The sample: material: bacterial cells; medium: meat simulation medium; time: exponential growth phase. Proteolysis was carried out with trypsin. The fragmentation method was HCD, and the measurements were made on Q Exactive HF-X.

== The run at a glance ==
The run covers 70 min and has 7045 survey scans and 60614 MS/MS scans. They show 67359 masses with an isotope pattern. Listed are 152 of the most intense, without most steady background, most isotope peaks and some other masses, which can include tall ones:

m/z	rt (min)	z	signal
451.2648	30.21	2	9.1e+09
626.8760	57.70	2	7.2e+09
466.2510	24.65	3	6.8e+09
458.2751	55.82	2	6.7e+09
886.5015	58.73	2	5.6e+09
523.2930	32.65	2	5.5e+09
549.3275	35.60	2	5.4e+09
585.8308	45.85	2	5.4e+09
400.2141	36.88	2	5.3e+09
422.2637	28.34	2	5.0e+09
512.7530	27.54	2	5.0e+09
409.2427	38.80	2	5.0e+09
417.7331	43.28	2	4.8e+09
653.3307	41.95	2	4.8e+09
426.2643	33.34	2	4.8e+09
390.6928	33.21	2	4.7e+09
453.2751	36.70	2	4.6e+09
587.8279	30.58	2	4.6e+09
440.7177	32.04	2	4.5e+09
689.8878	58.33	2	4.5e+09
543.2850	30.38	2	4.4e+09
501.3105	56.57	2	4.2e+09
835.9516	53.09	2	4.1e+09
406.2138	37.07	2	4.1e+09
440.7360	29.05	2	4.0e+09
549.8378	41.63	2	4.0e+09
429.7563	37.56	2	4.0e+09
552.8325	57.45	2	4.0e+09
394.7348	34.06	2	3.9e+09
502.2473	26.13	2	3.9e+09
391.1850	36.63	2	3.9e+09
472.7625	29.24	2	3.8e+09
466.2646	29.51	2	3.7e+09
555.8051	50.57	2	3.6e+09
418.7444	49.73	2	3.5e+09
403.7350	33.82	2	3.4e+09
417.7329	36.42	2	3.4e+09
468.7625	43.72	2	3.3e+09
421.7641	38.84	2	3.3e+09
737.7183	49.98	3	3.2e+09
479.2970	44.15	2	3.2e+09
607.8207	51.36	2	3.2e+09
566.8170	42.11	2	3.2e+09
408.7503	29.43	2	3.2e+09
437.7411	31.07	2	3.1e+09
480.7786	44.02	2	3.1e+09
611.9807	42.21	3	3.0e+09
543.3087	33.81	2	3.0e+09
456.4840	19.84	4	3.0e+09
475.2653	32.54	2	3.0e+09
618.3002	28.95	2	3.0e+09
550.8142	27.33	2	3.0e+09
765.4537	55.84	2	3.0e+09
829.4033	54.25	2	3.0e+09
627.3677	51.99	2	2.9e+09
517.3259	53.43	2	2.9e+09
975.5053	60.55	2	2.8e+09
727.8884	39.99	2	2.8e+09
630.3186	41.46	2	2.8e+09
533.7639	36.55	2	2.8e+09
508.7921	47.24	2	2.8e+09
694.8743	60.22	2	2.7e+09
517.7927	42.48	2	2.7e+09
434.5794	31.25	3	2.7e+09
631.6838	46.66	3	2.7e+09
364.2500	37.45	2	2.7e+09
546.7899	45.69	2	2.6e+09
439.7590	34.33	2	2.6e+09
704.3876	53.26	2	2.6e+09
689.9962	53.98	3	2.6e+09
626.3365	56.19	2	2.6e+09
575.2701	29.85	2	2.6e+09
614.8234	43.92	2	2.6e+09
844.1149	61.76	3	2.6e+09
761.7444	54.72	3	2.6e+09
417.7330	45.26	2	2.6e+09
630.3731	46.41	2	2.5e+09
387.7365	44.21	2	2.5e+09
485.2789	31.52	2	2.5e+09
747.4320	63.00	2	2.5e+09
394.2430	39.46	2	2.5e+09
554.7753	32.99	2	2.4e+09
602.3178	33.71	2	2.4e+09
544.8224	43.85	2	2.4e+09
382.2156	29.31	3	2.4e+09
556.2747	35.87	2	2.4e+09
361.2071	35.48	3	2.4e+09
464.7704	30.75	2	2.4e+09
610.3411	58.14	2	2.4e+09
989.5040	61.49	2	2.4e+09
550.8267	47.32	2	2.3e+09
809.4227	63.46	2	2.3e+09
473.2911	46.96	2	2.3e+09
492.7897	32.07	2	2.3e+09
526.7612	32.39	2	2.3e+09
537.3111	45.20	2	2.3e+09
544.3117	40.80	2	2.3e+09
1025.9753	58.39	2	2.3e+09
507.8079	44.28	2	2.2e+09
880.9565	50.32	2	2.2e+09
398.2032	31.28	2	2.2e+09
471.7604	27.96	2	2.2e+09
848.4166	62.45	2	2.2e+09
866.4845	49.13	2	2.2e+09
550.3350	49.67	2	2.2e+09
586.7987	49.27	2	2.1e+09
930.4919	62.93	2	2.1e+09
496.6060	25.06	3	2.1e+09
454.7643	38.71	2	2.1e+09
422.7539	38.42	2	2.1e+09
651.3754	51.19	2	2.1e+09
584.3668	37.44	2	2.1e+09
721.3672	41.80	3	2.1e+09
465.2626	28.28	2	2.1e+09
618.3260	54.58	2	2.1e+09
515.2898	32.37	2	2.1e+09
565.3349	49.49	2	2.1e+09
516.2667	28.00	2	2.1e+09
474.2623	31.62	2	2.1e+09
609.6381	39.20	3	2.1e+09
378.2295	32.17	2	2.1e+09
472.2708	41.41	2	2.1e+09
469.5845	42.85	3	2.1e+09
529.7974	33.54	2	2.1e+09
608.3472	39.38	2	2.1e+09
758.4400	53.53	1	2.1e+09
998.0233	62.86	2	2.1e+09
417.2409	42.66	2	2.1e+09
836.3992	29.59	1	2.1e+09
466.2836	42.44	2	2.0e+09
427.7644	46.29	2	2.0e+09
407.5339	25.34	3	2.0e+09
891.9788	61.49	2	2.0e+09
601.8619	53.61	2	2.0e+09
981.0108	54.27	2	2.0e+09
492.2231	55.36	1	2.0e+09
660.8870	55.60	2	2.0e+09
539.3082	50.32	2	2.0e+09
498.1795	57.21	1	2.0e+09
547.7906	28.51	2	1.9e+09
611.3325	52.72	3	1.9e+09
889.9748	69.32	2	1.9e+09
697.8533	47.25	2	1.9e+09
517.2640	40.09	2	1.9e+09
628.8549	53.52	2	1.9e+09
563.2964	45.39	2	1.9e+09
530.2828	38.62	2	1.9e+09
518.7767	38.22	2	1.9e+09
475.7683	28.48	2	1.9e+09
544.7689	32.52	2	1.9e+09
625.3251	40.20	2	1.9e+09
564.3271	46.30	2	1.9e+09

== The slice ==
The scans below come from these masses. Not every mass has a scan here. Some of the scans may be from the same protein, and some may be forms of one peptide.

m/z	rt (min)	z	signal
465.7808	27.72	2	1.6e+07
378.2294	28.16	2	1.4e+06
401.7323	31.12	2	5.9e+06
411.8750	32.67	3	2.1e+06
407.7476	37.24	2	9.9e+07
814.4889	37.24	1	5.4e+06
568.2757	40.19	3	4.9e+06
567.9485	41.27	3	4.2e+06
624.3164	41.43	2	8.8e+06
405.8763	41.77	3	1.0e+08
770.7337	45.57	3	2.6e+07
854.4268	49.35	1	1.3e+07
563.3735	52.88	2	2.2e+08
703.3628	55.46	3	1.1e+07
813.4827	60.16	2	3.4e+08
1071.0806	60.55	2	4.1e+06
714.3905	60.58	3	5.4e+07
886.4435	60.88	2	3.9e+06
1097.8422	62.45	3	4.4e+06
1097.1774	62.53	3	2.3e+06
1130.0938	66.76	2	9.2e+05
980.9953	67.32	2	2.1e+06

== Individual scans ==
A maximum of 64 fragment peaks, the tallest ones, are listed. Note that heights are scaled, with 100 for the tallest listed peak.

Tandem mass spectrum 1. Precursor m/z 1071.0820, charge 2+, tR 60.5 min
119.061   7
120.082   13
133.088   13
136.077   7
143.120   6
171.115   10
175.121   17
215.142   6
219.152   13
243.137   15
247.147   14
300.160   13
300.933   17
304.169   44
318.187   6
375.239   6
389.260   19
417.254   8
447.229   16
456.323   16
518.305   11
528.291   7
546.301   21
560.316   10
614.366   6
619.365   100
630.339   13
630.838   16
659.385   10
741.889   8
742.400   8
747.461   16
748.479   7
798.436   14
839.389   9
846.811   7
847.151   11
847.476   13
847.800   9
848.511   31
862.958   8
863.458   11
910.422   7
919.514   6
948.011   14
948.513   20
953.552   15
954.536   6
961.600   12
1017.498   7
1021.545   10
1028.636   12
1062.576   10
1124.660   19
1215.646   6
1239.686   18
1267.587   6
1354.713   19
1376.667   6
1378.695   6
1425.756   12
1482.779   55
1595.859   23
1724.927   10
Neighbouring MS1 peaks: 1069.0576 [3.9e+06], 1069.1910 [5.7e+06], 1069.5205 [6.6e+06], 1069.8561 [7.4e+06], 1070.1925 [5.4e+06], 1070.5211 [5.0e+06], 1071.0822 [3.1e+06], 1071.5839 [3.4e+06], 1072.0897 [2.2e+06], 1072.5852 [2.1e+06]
Candidate peptides:
- VFGLELGADDYITKPFSLR (confidence 99%)
Labelled peaks: y1+ 175.121; y3+ 375.239; y5+ 619.365; y6+ 747.461; y7+ 848.511; y8+ 961.600; y9+ 1124.660; y10+ 1239.686; y11+ 1354.713; y12+ 1425.756; y13+ 1482.779; y13++ 741.889; y14+ 1595.859; y14++ 798.436; y15++ 862.958; y17++ 948.011; y18++ 1021.545; b2+ 247.147; b3+ 304.169; b4+ 417.254; b5+ 546.301; b6+ 659.385; b10+ 1017.498; b5-H2O+ 528.291; a2+ 219.152; a4+ 389.260; a5+ 518.305; prec-NH3++ 1062.576; internal GL-CO 143.120; internal GL 171.115; internal IT 215.142; internal LE 243.137; internal GLE 300.160; internal FGL 318.187; internal FGLE 447.229; immonium F 120.082; immonium Y 136.077; y15++ isotope 863.458; y17++ isotope 948.513

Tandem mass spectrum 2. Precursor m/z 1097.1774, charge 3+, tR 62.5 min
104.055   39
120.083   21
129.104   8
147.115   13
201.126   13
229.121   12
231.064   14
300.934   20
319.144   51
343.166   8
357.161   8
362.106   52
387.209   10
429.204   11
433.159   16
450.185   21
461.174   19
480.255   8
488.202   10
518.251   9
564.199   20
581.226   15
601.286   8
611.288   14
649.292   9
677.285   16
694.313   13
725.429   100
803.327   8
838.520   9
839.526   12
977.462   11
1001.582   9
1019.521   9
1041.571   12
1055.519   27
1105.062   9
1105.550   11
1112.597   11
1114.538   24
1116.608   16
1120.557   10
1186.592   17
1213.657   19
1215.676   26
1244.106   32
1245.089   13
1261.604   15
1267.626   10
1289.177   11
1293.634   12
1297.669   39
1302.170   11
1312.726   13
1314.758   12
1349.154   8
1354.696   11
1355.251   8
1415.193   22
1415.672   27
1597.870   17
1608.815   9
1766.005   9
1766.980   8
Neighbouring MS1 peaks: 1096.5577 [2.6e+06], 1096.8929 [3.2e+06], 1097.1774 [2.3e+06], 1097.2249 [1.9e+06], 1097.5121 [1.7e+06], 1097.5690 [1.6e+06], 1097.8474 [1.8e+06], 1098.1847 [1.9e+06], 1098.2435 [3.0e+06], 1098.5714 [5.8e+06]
Candidate peptides:
- DDMVDQVDYVSNVSNPLHFPSMYQDFVK (confidence 90%)
Labelled peaks: y1+ 147.115; y9+ 1114.538; y10+ 1261.604; y13+ 1608.815; y18++ 1055.519; y19++ 1105.062; y20++ 1186.592; y21++ 1244.106; y22++ 1293.634; y24++ 1415.193; b2+ 231.064; b3+ 362.106; b4+ 461.174; b7+ 803.327; y1-H2O+ 129.104; y23-NH3++ 1349.154; internal VDQ 343.166; immonium M 104.055; immonium F 120.083
Further peaks fit a co-eluting peptide: GVQM(+15.99)M(+15.99)LDAVVDYLPGPLDVK [z=2] - y7+ 725.429; y9+ 1001.582; y10+ 1116.608; y11+ 1215.676

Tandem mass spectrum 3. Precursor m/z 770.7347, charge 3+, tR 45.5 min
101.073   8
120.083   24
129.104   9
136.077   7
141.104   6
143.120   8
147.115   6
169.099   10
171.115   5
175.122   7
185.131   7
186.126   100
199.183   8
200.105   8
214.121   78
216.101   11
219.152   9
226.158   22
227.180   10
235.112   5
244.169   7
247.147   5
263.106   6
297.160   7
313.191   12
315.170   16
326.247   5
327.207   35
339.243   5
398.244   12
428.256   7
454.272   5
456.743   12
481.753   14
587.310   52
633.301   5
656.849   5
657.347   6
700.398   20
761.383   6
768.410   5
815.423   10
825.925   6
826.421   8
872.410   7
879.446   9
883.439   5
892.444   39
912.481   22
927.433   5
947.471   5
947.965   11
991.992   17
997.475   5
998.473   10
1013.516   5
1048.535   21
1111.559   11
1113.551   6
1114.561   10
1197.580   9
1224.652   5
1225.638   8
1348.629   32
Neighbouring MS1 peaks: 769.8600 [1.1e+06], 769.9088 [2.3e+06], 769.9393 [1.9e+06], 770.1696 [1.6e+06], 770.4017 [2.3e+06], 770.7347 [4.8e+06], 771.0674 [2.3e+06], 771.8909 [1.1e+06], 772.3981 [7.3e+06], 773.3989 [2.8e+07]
Candidate peptides: no confident match

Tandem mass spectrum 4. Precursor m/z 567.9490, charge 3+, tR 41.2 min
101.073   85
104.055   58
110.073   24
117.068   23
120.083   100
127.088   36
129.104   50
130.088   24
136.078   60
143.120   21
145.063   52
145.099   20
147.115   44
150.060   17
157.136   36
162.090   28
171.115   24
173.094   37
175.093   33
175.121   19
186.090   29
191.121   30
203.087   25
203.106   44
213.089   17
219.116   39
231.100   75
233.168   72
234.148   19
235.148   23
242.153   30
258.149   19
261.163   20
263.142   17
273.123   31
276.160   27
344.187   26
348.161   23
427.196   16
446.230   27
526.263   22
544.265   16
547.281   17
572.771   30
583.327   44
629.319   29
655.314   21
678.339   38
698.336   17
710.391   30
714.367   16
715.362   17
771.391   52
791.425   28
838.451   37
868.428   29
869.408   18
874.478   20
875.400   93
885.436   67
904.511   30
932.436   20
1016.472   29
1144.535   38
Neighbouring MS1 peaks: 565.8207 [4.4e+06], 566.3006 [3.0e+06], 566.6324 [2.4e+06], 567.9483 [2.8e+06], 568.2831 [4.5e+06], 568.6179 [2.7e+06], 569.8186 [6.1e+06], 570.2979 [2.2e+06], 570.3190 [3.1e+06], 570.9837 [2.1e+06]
Candidate peptides:
- SGQTALGAMNGMGHIEK (confidence 99%)
Labelled peaks: y1+ 147.115; y2+ 276.160; y5+ 583.327; y6+ 714.367; y7+ 771.391; y8+ 885.436; y9+ 1016.472; y10++ 544.265; y11+ 1144.535; y11++ 572.771; y12++ 629.319; y14++ 715.362; b2+ 145.063; b3+ 273.123; y1-H2O+ 129.104; y1-NH3+ 130.088; y2-H2O+ 258.149; b5-H2O+ 427.196; a2+ 117.068; internal ALG 242.153; immonium Q 101.073; immonium M 104.055; immonium H 110.073

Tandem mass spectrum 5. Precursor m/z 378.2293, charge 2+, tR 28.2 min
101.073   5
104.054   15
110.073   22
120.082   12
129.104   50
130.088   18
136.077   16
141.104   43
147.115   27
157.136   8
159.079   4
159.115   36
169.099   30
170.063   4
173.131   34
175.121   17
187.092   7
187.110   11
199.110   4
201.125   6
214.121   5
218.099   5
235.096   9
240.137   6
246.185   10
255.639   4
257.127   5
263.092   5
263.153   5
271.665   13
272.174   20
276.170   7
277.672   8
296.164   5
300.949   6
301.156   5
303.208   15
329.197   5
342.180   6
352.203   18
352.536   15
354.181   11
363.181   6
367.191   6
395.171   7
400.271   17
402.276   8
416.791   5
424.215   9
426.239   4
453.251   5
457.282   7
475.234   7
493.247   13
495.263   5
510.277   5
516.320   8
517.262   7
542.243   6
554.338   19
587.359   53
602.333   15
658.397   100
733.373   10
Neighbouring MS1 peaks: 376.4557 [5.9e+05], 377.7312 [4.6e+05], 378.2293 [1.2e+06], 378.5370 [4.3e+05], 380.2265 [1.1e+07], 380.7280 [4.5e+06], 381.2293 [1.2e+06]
Candidate peptides:
- PAANVGVK (confidence 99%)
Labelled peaks: y1+ 147.115; y2+ 246.185; y3+ 303.208; y4+ 402.276; y5+ 516.320; y6+ 587.359; y7+ 658.397; b2+ 169.099; b3+ 240.137; b4+ 354.181; b5+ 453.251; b6+ 510.277; y1-H2O+ 129.104; y1-NH3+ 130.088; b6-NH3+ 493.247; a2+ 141.104; internal NV 214.121; internal AAN 257.127; internal ANVG 342.180

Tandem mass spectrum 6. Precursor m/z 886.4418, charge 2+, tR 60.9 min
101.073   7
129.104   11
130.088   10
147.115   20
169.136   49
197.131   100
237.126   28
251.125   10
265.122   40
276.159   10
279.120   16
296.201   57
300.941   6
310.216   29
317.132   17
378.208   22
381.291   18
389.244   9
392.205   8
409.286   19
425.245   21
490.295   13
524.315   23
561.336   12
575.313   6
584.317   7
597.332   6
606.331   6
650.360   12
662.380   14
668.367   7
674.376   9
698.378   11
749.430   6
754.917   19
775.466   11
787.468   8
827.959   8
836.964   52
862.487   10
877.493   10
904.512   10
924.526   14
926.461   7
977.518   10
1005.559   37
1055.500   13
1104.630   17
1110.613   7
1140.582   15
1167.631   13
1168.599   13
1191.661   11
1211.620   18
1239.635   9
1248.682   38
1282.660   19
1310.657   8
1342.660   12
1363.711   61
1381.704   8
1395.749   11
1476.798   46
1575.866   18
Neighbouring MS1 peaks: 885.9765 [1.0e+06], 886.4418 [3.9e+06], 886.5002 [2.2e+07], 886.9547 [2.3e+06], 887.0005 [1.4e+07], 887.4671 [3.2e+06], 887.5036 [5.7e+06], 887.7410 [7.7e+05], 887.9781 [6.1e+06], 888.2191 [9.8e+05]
Candidate peptides:
- MGQLMAYDGFLEGIAR (confidence 85%)
Labelled peaks: y8+ 862.487; y9+ 977.518; y10+ 1140.582; y11+ 1211.620; y12+ 1342.660; b3+ 317.132; immonium Q 101.073

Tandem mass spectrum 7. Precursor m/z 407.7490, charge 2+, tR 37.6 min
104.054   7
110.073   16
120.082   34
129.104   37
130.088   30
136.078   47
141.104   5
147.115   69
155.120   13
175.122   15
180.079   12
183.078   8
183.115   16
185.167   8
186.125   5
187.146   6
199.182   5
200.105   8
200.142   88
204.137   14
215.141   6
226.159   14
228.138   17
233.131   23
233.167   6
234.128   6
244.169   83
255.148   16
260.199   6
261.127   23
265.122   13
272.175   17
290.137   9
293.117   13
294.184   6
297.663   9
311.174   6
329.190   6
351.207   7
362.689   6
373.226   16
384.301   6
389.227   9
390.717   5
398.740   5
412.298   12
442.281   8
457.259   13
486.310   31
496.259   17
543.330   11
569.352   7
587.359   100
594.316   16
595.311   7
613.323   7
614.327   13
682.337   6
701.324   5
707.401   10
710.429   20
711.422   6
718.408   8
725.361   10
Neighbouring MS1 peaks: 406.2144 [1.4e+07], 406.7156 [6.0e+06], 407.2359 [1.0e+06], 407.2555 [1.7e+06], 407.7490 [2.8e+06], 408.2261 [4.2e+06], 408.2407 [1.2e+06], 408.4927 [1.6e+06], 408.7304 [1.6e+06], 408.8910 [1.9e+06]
Candidate peptides:
- NLTLTPR (confidence 99%)
Labelled peaks: y1+ 175.122; y2+ 272.175; y3+ 373.226; y4+ 486.310; y5+ 587.359; y5++ 294.184; b2+ 228.138; b3+ 329.190; y2-NH3+ 255.148; y5-H2O+ 569.352; b3-H2O+ 311.174; a2+ 200.142; prec-H2O++ 398.740

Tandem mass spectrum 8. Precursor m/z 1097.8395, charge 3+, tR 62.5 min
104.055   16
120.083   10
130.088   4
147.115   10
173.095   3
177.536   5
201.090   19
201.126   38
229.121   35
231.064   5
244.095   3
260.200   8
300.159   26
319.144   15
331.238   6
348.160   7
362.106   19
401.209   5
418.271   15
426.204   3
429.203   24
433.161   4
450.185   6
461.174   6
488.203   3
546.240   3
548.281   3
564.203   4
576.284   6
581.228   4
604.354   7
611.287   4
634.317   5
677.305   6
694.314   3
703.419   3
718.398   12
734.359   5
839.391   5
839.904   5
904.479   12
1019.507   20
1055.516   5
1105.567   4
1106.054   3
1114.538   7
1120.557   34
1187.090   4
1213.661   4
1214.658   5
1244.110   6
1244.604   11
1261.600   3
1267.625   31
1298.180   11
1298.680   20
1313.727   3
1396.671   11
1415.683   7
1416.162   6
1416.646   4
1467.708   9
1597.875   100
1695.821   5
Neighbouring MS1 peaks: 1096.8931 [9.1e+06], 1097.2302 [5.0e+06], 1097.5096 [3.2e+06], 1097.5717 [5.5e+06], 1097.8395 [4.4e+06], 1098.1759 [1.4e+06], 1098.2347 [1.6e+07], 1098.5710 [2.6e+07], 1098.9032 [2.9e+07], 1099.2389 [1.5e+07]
Candidate peptides:
- DDMVDQVDYVSN(+0.98)VSNPLHFPSMYQDFVK via the M+1 peak (confidence 25%)
- DDMVDQ(+0.98)VDYVSNVSNPLHFPSMYQDFVK via the M+1 peak (confidence 20%)
- DDMVDQVDYVSNVSN(+0.98)PLHFPSMYQDFVK via the M+1 peak (confidence 10%)
Labelled peaks (top candidate): y1+ 147.115; y9+ 1114.538; y10+ 1261.600; y21++ 1244.604; y24++ 1415.683; b2+ 231.064; b3+ 362.106; b4+ 461.174; y1-NH3+ 130.088; immonium M 104.055; immonium F 120.083

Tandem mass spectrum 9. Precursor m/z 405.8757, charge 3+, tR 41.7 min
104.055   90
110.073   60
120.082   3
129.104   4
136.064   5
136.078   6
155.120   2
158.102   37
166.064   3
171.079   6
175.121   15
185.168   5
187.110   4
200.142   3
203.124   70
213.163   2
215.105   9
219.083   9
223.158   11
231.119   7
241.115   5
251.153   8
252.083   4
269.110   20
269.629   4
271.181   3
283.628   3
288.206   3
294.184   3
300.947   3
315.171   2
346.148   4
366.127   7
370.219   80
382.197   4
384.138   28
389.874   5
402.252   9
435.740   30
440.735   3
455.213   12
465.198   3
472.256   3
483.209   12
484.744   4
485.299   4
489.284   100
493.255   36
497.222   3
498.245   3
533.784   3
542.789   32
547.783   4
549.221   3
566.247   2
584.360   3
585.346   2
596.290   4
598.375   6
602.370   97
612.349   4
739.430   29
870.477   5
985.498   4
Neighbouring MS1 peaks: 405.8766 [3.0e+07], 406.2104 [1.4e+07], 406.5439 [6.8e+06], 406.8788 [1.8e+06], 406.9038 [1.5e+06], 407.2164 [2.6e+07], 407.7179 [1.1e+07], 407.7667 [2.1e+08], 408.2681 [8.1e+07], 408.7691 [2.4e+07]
Candidate peptides:
- MVDMHISNLR (confidence 99%)
Labelled peaks: y1+ 175.121; y2+ 288.206; y3+ 402.252; y4+ 489.284; y5+ 602.370; y6+ 739.430; y6++ 370.219; y7+ 870.477; y7++ 435.740; y8+ 985.498; y8++ 493.255; y9++ 542.789; b2+ 231.119; b3+ 346.148; y2-NH3+ 271.181; y4-NH3+ 472.256; y5-H2O+ 584.360; y5-NH3+ 585.346; y8-NH3++ 484.744; y9-H2O++ 533.784; a2+ 203.124; internal VD-CO 187.110; internal VD 215.105; internal HI-CO 223.158; internal MH-CO 241.115; internal HI 251.153; internal MH 269.110; internal ISN 315.171; internal MHI 382.197; internal DMH 384.138; internal VDMH 483.209; internal DMHI 497.222; immonium M 104.055; immonium H 110.073

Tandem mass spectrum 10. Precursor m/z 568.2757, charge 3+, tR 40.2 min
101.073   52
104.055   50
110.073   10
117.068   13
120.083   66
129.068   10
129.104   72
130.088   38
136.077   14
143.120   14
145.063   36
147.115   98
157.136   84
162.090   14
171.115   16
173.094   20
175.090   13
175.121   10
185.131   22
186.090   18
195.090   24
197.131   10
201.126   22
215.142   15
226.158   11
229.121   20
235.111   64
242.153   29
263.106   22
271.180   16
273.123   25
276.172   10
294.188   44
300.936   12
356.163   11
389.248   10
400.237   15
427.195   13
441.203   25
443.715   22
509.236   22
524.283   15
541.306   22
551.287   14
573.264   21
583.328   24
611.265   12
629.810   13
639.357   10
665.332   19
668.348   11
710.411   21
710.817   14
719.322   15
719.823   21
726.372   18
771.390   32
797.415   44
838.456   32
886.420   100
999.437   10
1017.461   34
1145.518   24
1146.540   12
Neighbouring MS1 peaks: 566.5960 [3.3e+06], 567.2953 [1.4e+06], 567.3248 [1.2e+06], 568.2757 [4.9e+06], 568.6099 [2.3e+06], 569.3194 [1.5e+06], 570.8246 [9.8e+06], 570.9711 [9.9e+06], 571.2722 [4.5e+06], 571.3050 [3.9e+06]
Compared with scan 4, the neutral mass is about 0.98 Da heavier. Shared peaks include that scan's b2+, b3+, y1+, y5+ and y7+. Shifted by that mass, divided by the ion's charge: that scan's y8+ to 886.420, y9+ to 1017.461, y11+ to 1145.518, y11++ to 573.264, y12++ to 629.810.
Candidate peptides:
- SGQTALGAMN(+0.98)GMGHIEK (confidence 99%)
Labelled peaks: y1+ 147.115; y3+ 389.248; y5+ 583.328; y7+ 771.390; y8+ 886.420; y8++ 443.715; y9+ 1017.461; y9++ 509.236; y11+ 1145.518; y11++ 573.264; y12++ 629.810; y13++ 665.332; b2+ 145.063; b3+ 273.123; y1-H2O+ 129.104; y1-NH3+ 130.088; b4-H2O+ 356.163; b5-H2O+ 427.195; b8-H2O+ 668.348; a2+ 117.068; internal ALG 242.153; immonium Q 101.073; immonium M 104.055; immonium H 110.073

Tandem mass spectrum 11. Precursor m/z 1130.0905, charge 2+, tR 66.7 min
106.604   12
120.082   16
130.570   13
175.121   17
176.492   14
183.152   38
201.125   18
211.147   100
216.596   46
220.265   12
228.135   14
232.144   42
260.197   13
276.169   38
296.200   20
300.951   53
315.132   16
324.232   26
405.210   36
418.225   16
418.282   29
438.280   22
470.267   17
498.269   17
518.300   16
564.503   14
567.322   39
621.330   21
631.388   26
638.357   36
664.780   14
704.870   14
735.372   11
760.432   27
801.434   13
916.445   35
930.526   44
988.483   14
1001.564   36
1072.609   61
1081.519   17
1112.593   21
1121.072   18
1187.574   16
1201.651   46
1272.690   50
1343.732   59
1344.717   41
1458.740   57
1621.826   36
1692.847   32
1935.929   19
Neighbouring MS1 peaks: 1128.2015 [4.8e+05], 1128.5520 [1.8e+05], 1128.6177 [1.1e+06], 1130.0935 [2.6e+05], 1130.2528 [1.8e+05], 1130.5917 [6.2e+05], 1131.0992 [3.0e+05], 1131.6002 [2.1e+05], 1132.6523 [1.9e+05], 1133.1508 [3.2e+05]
Candidate peptides:
- PLINEAYDAAEAAGIELIETR (confidence 99%)
Labelled peaks: y1+ 175.121; y2+ 276.169; y3+ 405.210; y4+ 518.300; y5+ 631.388; y6+ 760.432; y8+ 930.526; y9+ 1001.564; y10+ 1072.609; y11+ 1201.651; y12+ 1272.690; y13+ 1343.732; y14+ 1458.740; y15+ 1621.826; y16+ 1692.847; y18+ 1935.929; b2+ 211.147; b3+ 324.232; b4+ 438.280; b5+ 567.322; b6+ 638.357; b7+ 801.434; b8+ 916.445; b11+ 1187.574; b6-NH3+ 621.330; a2+ 183.152; prec-H2O++ 1121.072; internal IN 228.135; internal NEA 315.132; internal LINE 470.267

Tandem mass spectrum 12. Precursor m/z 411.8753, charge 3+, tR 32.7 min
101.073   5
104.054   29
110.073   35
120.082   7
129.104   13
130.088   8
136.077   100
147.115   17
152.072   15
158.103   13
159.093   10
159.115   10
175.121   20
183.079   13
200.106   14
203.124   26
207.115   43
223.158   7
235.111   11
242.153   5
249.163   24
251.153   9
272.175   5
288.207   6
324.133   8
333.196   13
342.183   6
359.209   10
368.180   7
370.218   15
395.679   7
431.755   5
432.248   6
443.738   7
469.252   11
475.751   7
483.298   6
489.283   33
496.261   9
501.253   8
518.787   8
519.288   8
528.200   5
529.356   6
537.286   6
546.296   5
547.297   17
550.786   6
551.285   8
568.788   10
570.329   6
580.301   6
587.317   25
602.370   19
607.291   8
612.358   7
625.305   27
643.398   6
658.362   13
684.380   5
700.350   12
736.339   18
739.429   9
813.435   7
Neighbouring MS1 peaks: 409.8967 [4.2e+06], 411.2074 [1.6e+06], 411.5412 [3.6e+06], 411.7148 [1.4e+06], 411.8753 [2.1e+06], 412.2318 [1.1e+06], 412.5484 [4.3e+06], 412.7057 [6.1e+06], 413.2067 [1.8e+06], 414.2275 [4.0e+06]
Candidate peptides:
- MVDM(+15.99)HISNLR via the M+2 peak (confidence 99%)
Labelled peaks: y1+ 175.121; y2+ 288.207; y4+ 489.283; y5+ 602.370; y6+ 739.429; y6++ 370.218; y7++ 443.738; y8++ 501.253; y9++ 550.786; y8-CH4SO++ 469.252; y9-CH4SO++ 518.787; a2+ 203.124; immonium M 104.054; immonium H 110.073; y9-CH4SO++ isotope 519.288; y9++ isotope 551.285

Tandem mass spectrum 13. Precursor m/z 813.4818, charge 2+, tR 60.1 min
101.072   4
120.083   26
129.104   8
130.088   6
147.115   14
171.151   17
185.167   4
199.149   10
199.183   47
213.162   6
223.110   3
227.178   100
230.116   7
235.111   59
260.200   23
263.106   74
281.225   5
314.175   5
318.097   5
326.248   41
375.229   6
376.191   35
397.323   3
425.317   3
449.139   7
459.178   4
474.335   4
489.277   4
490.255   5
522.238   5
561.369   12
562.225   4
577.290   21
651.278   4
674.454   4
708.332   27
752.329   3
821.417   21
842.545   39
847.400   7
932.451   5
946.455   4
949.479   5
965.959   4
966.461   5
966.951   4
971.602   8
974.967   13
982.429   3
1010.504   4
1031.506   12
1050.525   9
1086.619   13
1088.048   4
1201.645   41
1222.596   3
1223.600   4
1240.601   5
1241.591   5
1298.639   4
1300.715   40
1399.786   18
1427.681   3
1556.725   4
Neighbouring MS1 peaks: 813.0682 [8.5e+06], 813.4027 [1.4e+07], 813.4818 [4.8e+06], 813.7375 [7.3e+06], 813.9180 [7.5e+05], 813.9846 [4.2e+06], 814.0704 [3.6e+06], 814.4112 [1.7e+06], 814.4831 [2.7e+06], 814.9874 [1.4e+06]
Candidate peptides:
- ILVVDDEPAISTLLK (confidence 99%)
Labelled peaks: y1+ 147.115; y2+ 260.200; y4+ 474.335; y5+ 561.369; y6+ 674.454; y8+ 842.545; y10+ 1086.619; y11+ 1201.645; y12+ 1300.715; y13+ 1399.786; b2+ 227.178; b3+ 326.248; b4+ 425.317; y1-H2O+ 129.104; y1-NH3+ 130.088; a2+ 199.183; a4+ 397.323; internal LV-CO 185.167; internal LV 213.162; internal VVD 314.175; internal VDDE 459.178

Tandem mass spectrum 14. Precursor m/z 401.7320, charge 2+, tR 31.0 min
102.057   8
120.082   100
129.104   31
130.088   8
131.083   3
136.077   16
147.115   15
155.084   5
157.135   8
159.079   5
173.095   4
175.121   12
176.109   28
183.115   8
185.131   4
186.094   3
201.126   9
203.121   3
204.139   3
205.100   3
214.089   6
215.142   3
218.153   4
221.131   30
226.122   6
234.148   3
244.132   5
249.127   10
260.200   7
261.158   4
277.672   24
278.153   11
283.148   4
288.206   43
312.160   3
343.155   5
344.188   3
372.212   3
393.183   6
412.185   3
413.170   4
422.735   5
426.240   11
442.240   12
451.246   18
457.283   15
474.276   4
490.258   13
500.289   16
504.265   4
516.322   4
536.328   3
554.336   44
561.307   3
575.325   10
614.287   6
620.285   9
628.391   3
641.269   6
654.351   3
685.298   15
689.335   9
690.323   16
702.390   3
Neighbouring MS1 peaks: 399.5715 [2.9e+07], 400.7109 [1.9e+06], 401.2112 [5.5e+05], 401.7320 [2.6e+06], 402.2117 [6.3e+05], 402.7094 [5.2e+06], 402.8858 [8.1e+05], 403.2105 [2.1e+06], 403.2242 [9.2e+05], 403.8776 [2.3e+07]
Candidate peptides:
- FTPPVNK (confidence 80%)
Labelled peaks: y1+ 147.115; y2+ 261.158; y4+ 457.283; y5+ 554.336; y5++ 277.672; b2+ 249.127; y1-H2O+ 129.104; y1-NH3+ 130.088; y2-NH3+ 244.132; a2+ 221.131; immonium F 120.082

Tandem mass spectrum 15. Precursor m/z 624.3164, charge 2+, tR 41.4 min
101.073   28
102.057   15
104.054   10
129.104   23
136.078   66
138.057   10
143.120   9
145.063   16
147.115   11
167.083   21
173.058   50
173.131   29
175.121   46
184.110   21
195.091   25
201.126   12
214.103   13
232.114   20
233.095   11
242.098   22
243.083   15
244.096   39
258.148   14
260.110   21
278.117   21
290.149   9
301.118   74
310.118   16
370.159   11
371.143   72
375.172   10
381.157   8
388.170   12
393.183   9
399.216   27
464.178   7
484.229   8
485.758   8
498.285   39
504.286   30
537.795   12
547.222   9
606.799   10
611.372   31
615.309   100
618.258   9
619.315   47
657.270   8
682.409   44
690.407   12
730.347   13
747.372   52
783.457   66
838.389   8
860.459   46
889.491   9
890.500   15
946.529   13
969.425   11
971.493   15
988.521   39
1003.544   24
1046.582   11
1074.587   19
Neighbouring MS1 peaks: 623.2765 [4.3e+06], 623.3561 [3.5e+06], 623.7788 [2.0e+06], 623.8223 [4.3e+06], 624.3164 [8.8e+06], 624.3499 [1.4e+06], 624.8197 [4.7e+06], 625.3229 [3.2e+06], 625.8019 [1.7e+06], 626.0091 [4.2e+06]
Candidate peptides:
- QMQLQDTLDR (confidence 99%)
Labelled peaks: y1+ 175.121; y2+ 290.149; y4+ 504.286; y5+ 619.315; y6+ 747.372; y7+ 860.459; y8+ 988.521; b2+ 260.110; b3+ 388.170; y6-NH3+ 730.347; y8-NH3+ 971.493; y8-H2O++ 485.758; b2-H2O+ 242.098; b2-NH3+ 243.083; b3-H2O+ 370.159; b3-NH3+ 371.143; b4-NH3+ 484.229; a1+ 101.073; a2+ 232.114; prec-H2O++ 615.309; internal QD 244.096; immonium M 104.054

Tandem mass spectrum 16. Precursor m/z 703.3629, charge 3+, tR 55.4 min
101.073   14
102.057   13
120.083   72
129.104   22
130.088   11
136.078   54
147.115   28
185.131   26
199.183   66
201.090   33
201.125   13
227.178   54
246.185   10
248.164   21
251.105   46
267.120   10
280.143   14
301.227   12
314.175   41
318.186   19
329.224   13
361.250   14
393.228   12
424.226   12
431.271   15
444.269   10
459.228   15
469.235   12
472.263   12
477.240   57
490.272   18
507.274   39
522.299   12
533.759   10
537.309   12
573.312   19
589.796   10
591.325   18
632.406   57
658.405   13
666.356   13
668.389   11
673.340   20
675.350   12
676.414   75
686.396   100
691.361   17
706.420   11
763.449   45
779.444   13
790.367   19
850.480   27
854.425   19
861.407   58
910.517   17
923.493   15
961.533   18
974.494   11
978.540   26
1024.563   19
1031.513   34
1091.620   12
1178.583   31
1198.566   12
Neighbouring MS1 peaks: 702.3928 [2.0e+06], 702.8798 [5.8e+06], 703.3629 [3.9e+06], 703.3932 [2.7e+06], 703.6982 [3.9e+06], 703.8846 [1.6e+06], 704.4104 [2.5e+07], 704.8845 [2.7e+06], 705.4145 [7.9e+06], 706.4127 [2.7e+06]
Candidate peptides:
- AAHLNPSYTENFMGTLLTK (confidence 99%)
Labelled peaks: y1+ 147.115; y2+ 248.164; y3+ 361.250; y6+ 632.406; y7+ 763.449; y8+ 910.517; y9+ 1024.563; b3+ 280.143; b4+ 393.228; b5+ 507.274; b7+ 691.361; b8+ 854.425; b11+ 1198.566; y1-H2O+ 129.104; y1-NH3+ 130.088; y17-H2O++ 974.494; b9-H2O++ 469.235; b10-H2O++ 533.759; immonium E 102.057; immonium F 120.083; immonium Y 136.078
Further peaks fit a co-eluting peptide: EALIQAIEINYK [z=2] - b2+ 201.090; b3+ 314.175; y3+ 424.226; y4+ 537.309; y5+ 666.356; y6+ 779.444; y7+ 850.480; y8+ 978.540; y9+ 1091.620

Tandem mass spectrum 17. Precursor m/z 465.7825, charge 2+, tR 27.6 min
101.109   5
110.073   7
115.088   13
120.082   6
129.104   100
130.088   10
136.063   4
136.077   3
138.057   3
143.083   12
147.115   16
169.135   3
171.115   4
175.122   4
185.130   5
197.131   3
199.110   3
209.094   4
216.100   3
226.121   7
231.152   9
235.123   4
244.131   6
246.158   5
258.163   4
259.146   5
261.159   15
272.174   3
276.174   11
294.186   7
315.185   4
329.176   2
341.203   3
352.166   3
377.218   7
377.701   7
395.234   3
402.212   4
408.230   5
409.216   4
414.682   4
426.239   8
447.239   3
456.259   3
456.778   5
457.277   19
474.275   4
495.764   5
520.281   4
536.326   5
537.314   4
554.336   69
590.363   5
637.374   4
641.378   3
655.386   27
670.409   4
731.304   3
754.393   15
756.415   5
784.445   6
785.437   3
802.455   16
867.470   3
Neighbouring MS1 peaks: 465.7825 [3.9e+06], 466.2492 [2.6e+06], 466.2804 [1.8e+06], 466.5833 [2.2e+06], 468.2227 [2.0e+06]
Candidate peptides:
- KFTPPVNK (confidence 99%)
Labelled peaks: y1+ 147.115; y2+ 261.159; y5+ 554.336; y6+ 655.386; y7+ 802.455; b2+ 276.174; b4+ 474.275; b7+ 784.445; y1-H2O+ 129.104; y1-NH3+ 130.088; y2-NH3+ 244.131; y5-NH3+ 537.314; y6-H2O+ 637.374; b2-H2O+ 258.163; b2-NH3+ 259.146; a1+ 101.109; prec-H2O++ 456.778; internal PV-CO 169.135; internal TP-CO 171.115; internal PV 197.131; internal TP 199.110; internal PPV 294.186; internal TPPV 395.234; internal PPVN 408.230; immonium F 120.082

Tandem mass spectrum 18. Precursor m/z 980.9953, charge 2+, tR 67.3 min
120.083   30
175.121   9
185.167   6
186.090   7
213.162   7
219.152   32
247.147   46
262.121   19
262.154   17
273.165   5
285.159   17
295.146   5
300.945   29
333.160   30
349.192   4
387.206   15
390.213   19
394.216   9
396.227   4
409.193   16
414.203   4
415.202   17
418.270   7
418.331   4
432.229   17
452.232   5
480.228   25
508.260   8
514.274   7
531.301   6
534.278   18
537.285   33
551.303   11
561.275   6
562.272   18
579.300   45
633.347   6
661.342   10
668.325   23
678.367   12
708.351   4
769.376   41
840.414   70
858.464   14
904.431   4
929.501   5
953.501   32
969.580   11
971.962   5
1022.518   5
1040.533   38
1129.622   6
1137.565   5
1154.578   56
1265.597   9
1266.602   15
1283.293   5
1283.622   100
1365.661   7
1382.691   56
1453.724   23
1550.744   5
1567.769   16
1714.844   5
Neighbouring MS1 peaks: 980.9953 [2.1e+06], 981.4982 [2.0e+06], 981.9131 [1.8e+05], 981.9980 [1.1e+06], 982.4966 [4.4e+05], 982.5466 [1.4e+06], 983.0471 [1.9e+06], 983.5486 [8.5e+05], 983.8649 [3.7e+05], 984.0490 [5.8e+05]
Candidate peptides:
- VFFNAVENSIATMFQSR (confidence 99%)
Labelled peaks: y1+ 175.121; y2+ 262.154; y3+ 390.213; y4+ 537.285; y5+ 668.325; y6+ 769.376; y7+ 840.414; y8+ 953.501; y9+ 1040.533; y10+ 1154.578; y11+ 1283.622; y12+ 1382.691; y13+ 1453.724; y14+ 1567.769; y15+ 1714.844; b2+ 247.147; b3+ 394.216; b4+ 508.260; b5+ 579.300; b6+ 678.367; y9-H2O+ 1022.518; y11-NH3+ 1266.602; y12-NH3+ 1365.661; y14-NH3+ 1550.744; b5-NH3+ 562.272; b6-NH3+ 661.342; b8-NH3+ 904.431; a2+ 219.152; a5+ 551.303; internal NA 186.090; internal FN 262.121; internal NAV 285.159; internal FF 295.146; internal FNA 333.160; internal FFN 409.193; internal NAVE 414.203; internal FNAV 432.229; internal FFNA 480.228; immonium F 120.083

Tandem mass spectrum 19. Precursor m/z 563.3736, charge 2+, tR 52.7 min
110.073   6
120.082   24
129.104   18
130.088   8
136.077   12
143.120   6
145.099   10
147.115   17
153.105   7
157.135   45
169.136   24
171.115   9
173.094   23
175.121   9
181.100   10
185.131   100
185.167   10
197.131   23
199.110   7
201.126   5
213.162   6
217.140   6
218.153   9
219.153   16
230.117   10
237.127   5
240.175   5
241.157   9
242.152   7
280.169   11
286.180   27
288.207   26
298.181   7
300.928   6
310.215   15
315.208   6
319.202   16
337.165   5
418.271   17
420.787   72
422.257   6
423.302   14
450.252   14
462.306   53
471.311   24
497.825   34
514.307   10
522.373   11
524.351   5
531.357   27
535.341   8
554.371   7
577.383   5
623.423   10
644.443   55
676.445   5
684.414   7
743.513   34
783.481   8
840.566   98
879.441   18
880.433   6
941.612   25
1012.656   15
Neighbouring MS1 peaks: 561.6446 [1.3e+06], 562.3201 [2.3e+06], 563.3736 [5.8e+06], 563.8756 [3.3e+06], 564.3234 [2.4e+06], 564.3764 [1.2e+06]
Candidate peptides:
- IATPVLLVTAK (confidence 99%)
Labelled peaks: y1+ 147.115; y2+ 218.153; y3+ 319.202; y4+ 418.271; y5+ 531.357; y6+ 644.443; y7+ 743.513; y8+ 840.566; y8++ 420.787; y9+ 941.612; y9++ 471.311; y10+ 1012.656; b2+ 185.131; b3+ 286.180; y1-H2O+ 129.104; y1-NH3+ 130.088; y2-NH3+ 201.126; y9-H2O++ 462.306; y10-H2O++ 497.825; b6-H2O+ 577.383; a2+ 157.135; prec-H2O++ 554.371; internal AT-CO 145.099; internal PV-CO 169.136; internal TP-CO 171.115; internal AT 173.094; internal TP-H2O 181.100; internal VL-CO 185.167; internal PV 197.131; internal TP 199.110; internal VL 213.162; internal TPV-H2O 280.169; internal TPV 298.181; internal PVL 310.215; internal PVLL 423.302; internal PVLLV 522.373; internal PVLLVT 623.423

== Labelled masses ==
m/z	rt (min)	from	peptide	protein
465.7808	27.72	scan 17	KFTPPVNK	2-dehydropantoate 2-reductase (A0A9Q3SW37)
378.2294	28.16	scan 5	PAANVGVK	TTR of Bos taurus, a contaminant
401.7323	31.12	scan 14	FTPPVNK (uncertain)	2-dehydropantoate 2-reductase (A0A9Q3SW37), if the peptide is right
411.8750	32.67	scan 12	MVDM(+15.99)HISNLR via the M+2 peak	Response regulator transcription factor (A0A9Q3SZN0)
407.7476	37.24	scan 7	NLTLTPR	Response regulator transcription factor (A0A9Q3SZN0)
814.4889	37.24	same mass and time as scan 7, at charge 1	NLTLTPR	Response regulator transcription factor (A0A9Q3SZN0)
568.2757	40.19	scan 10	SGQTALGAMN(+0.98)GMGHIEK	2-dehydropantoate 2-reductase (A0A9Q3SW37)
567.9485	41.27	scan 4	SGQTALGAMNGMGHIEK	2-dehydropantoate 2-reductase (A0A9Q3SW37)
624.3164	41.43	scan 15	QMQLQDTLDR	2-dehydropantoate 2-reductase (A0A9Q3SW37)
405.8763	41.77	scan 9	MVDMHISNLR	Response regulator transcription factor (A0A9Q3SZN0)
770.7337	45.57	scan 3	unassigned	-
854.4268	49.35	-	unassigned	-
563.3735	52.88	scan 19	IATPVLLVTAK	Response regulator transcription factor (A0A9Q3SZN0)
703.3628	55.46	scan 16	AAHLNPSYTENFMGTLLTK	2-dehydropantoate 2-reductase (A0A9Q3SW37)
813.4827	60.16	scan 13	ILVVDDEPAISTLLK	Response regulator transcription factor (A0A9Q3SZN0)
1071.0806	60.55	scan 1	VFGLELGADDYITKPFSLR	Response regulator transcription factor (A0A9Q3SZN0)
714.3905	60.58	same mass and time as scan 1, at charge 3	VFGLELGADDYITKPFSLR	Response regulator transcription factor (A0A9Q3SZN0)
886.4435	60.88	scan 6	MGQLMAYDGFLEGIAR	2-dehydropantoate 2-reductase (A0A9Q3SW37)
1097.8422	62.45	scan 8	DDMVDQVDYVSN(+0.98)VSNPLHFPSMYQDFVK via the M+1 peak (only a guess)	2-dehydropantoate 2-reductase (A0A9Q3SW37), if the peptide is right
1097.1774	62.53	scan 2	DDMVDQVDYVSNVSNPLHFPSMYQDFVK	2-dehydropantoate 2-reductase (A0A9Q3SW37)
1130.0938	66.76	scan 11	PLINEAYDAAEAAGIELIETR	2-dehydropantoate 2-reductase (A0A9Q3SW37)
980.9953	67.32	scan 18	VFFNAVENSIATMFQSR	2-dehydropantoate 2-reductase (A0A9Q3SW37)

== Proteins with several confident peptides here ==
- Scans 1, 7, 9, 12, 13 and 19: 5 peptides of Response regulator transcription factor (KIJ12_09030, A0A9Q3SZN0). These scans cover residues 5-19, 73-83, 90-108, 154-160 and 196-205 of its 230 residues.
- Scans 2, 4, 6, 10, 11, 15, 16, 17 and 18: 8 peptides of 2-dehydropantoate 2-reductase (KIJ12_00420, A0A9Q3SW37). These scans cover residues 82-91, 98-114, 174-274 and 316-323 of its 331 residues. Scans 8 and 14 may belong here too.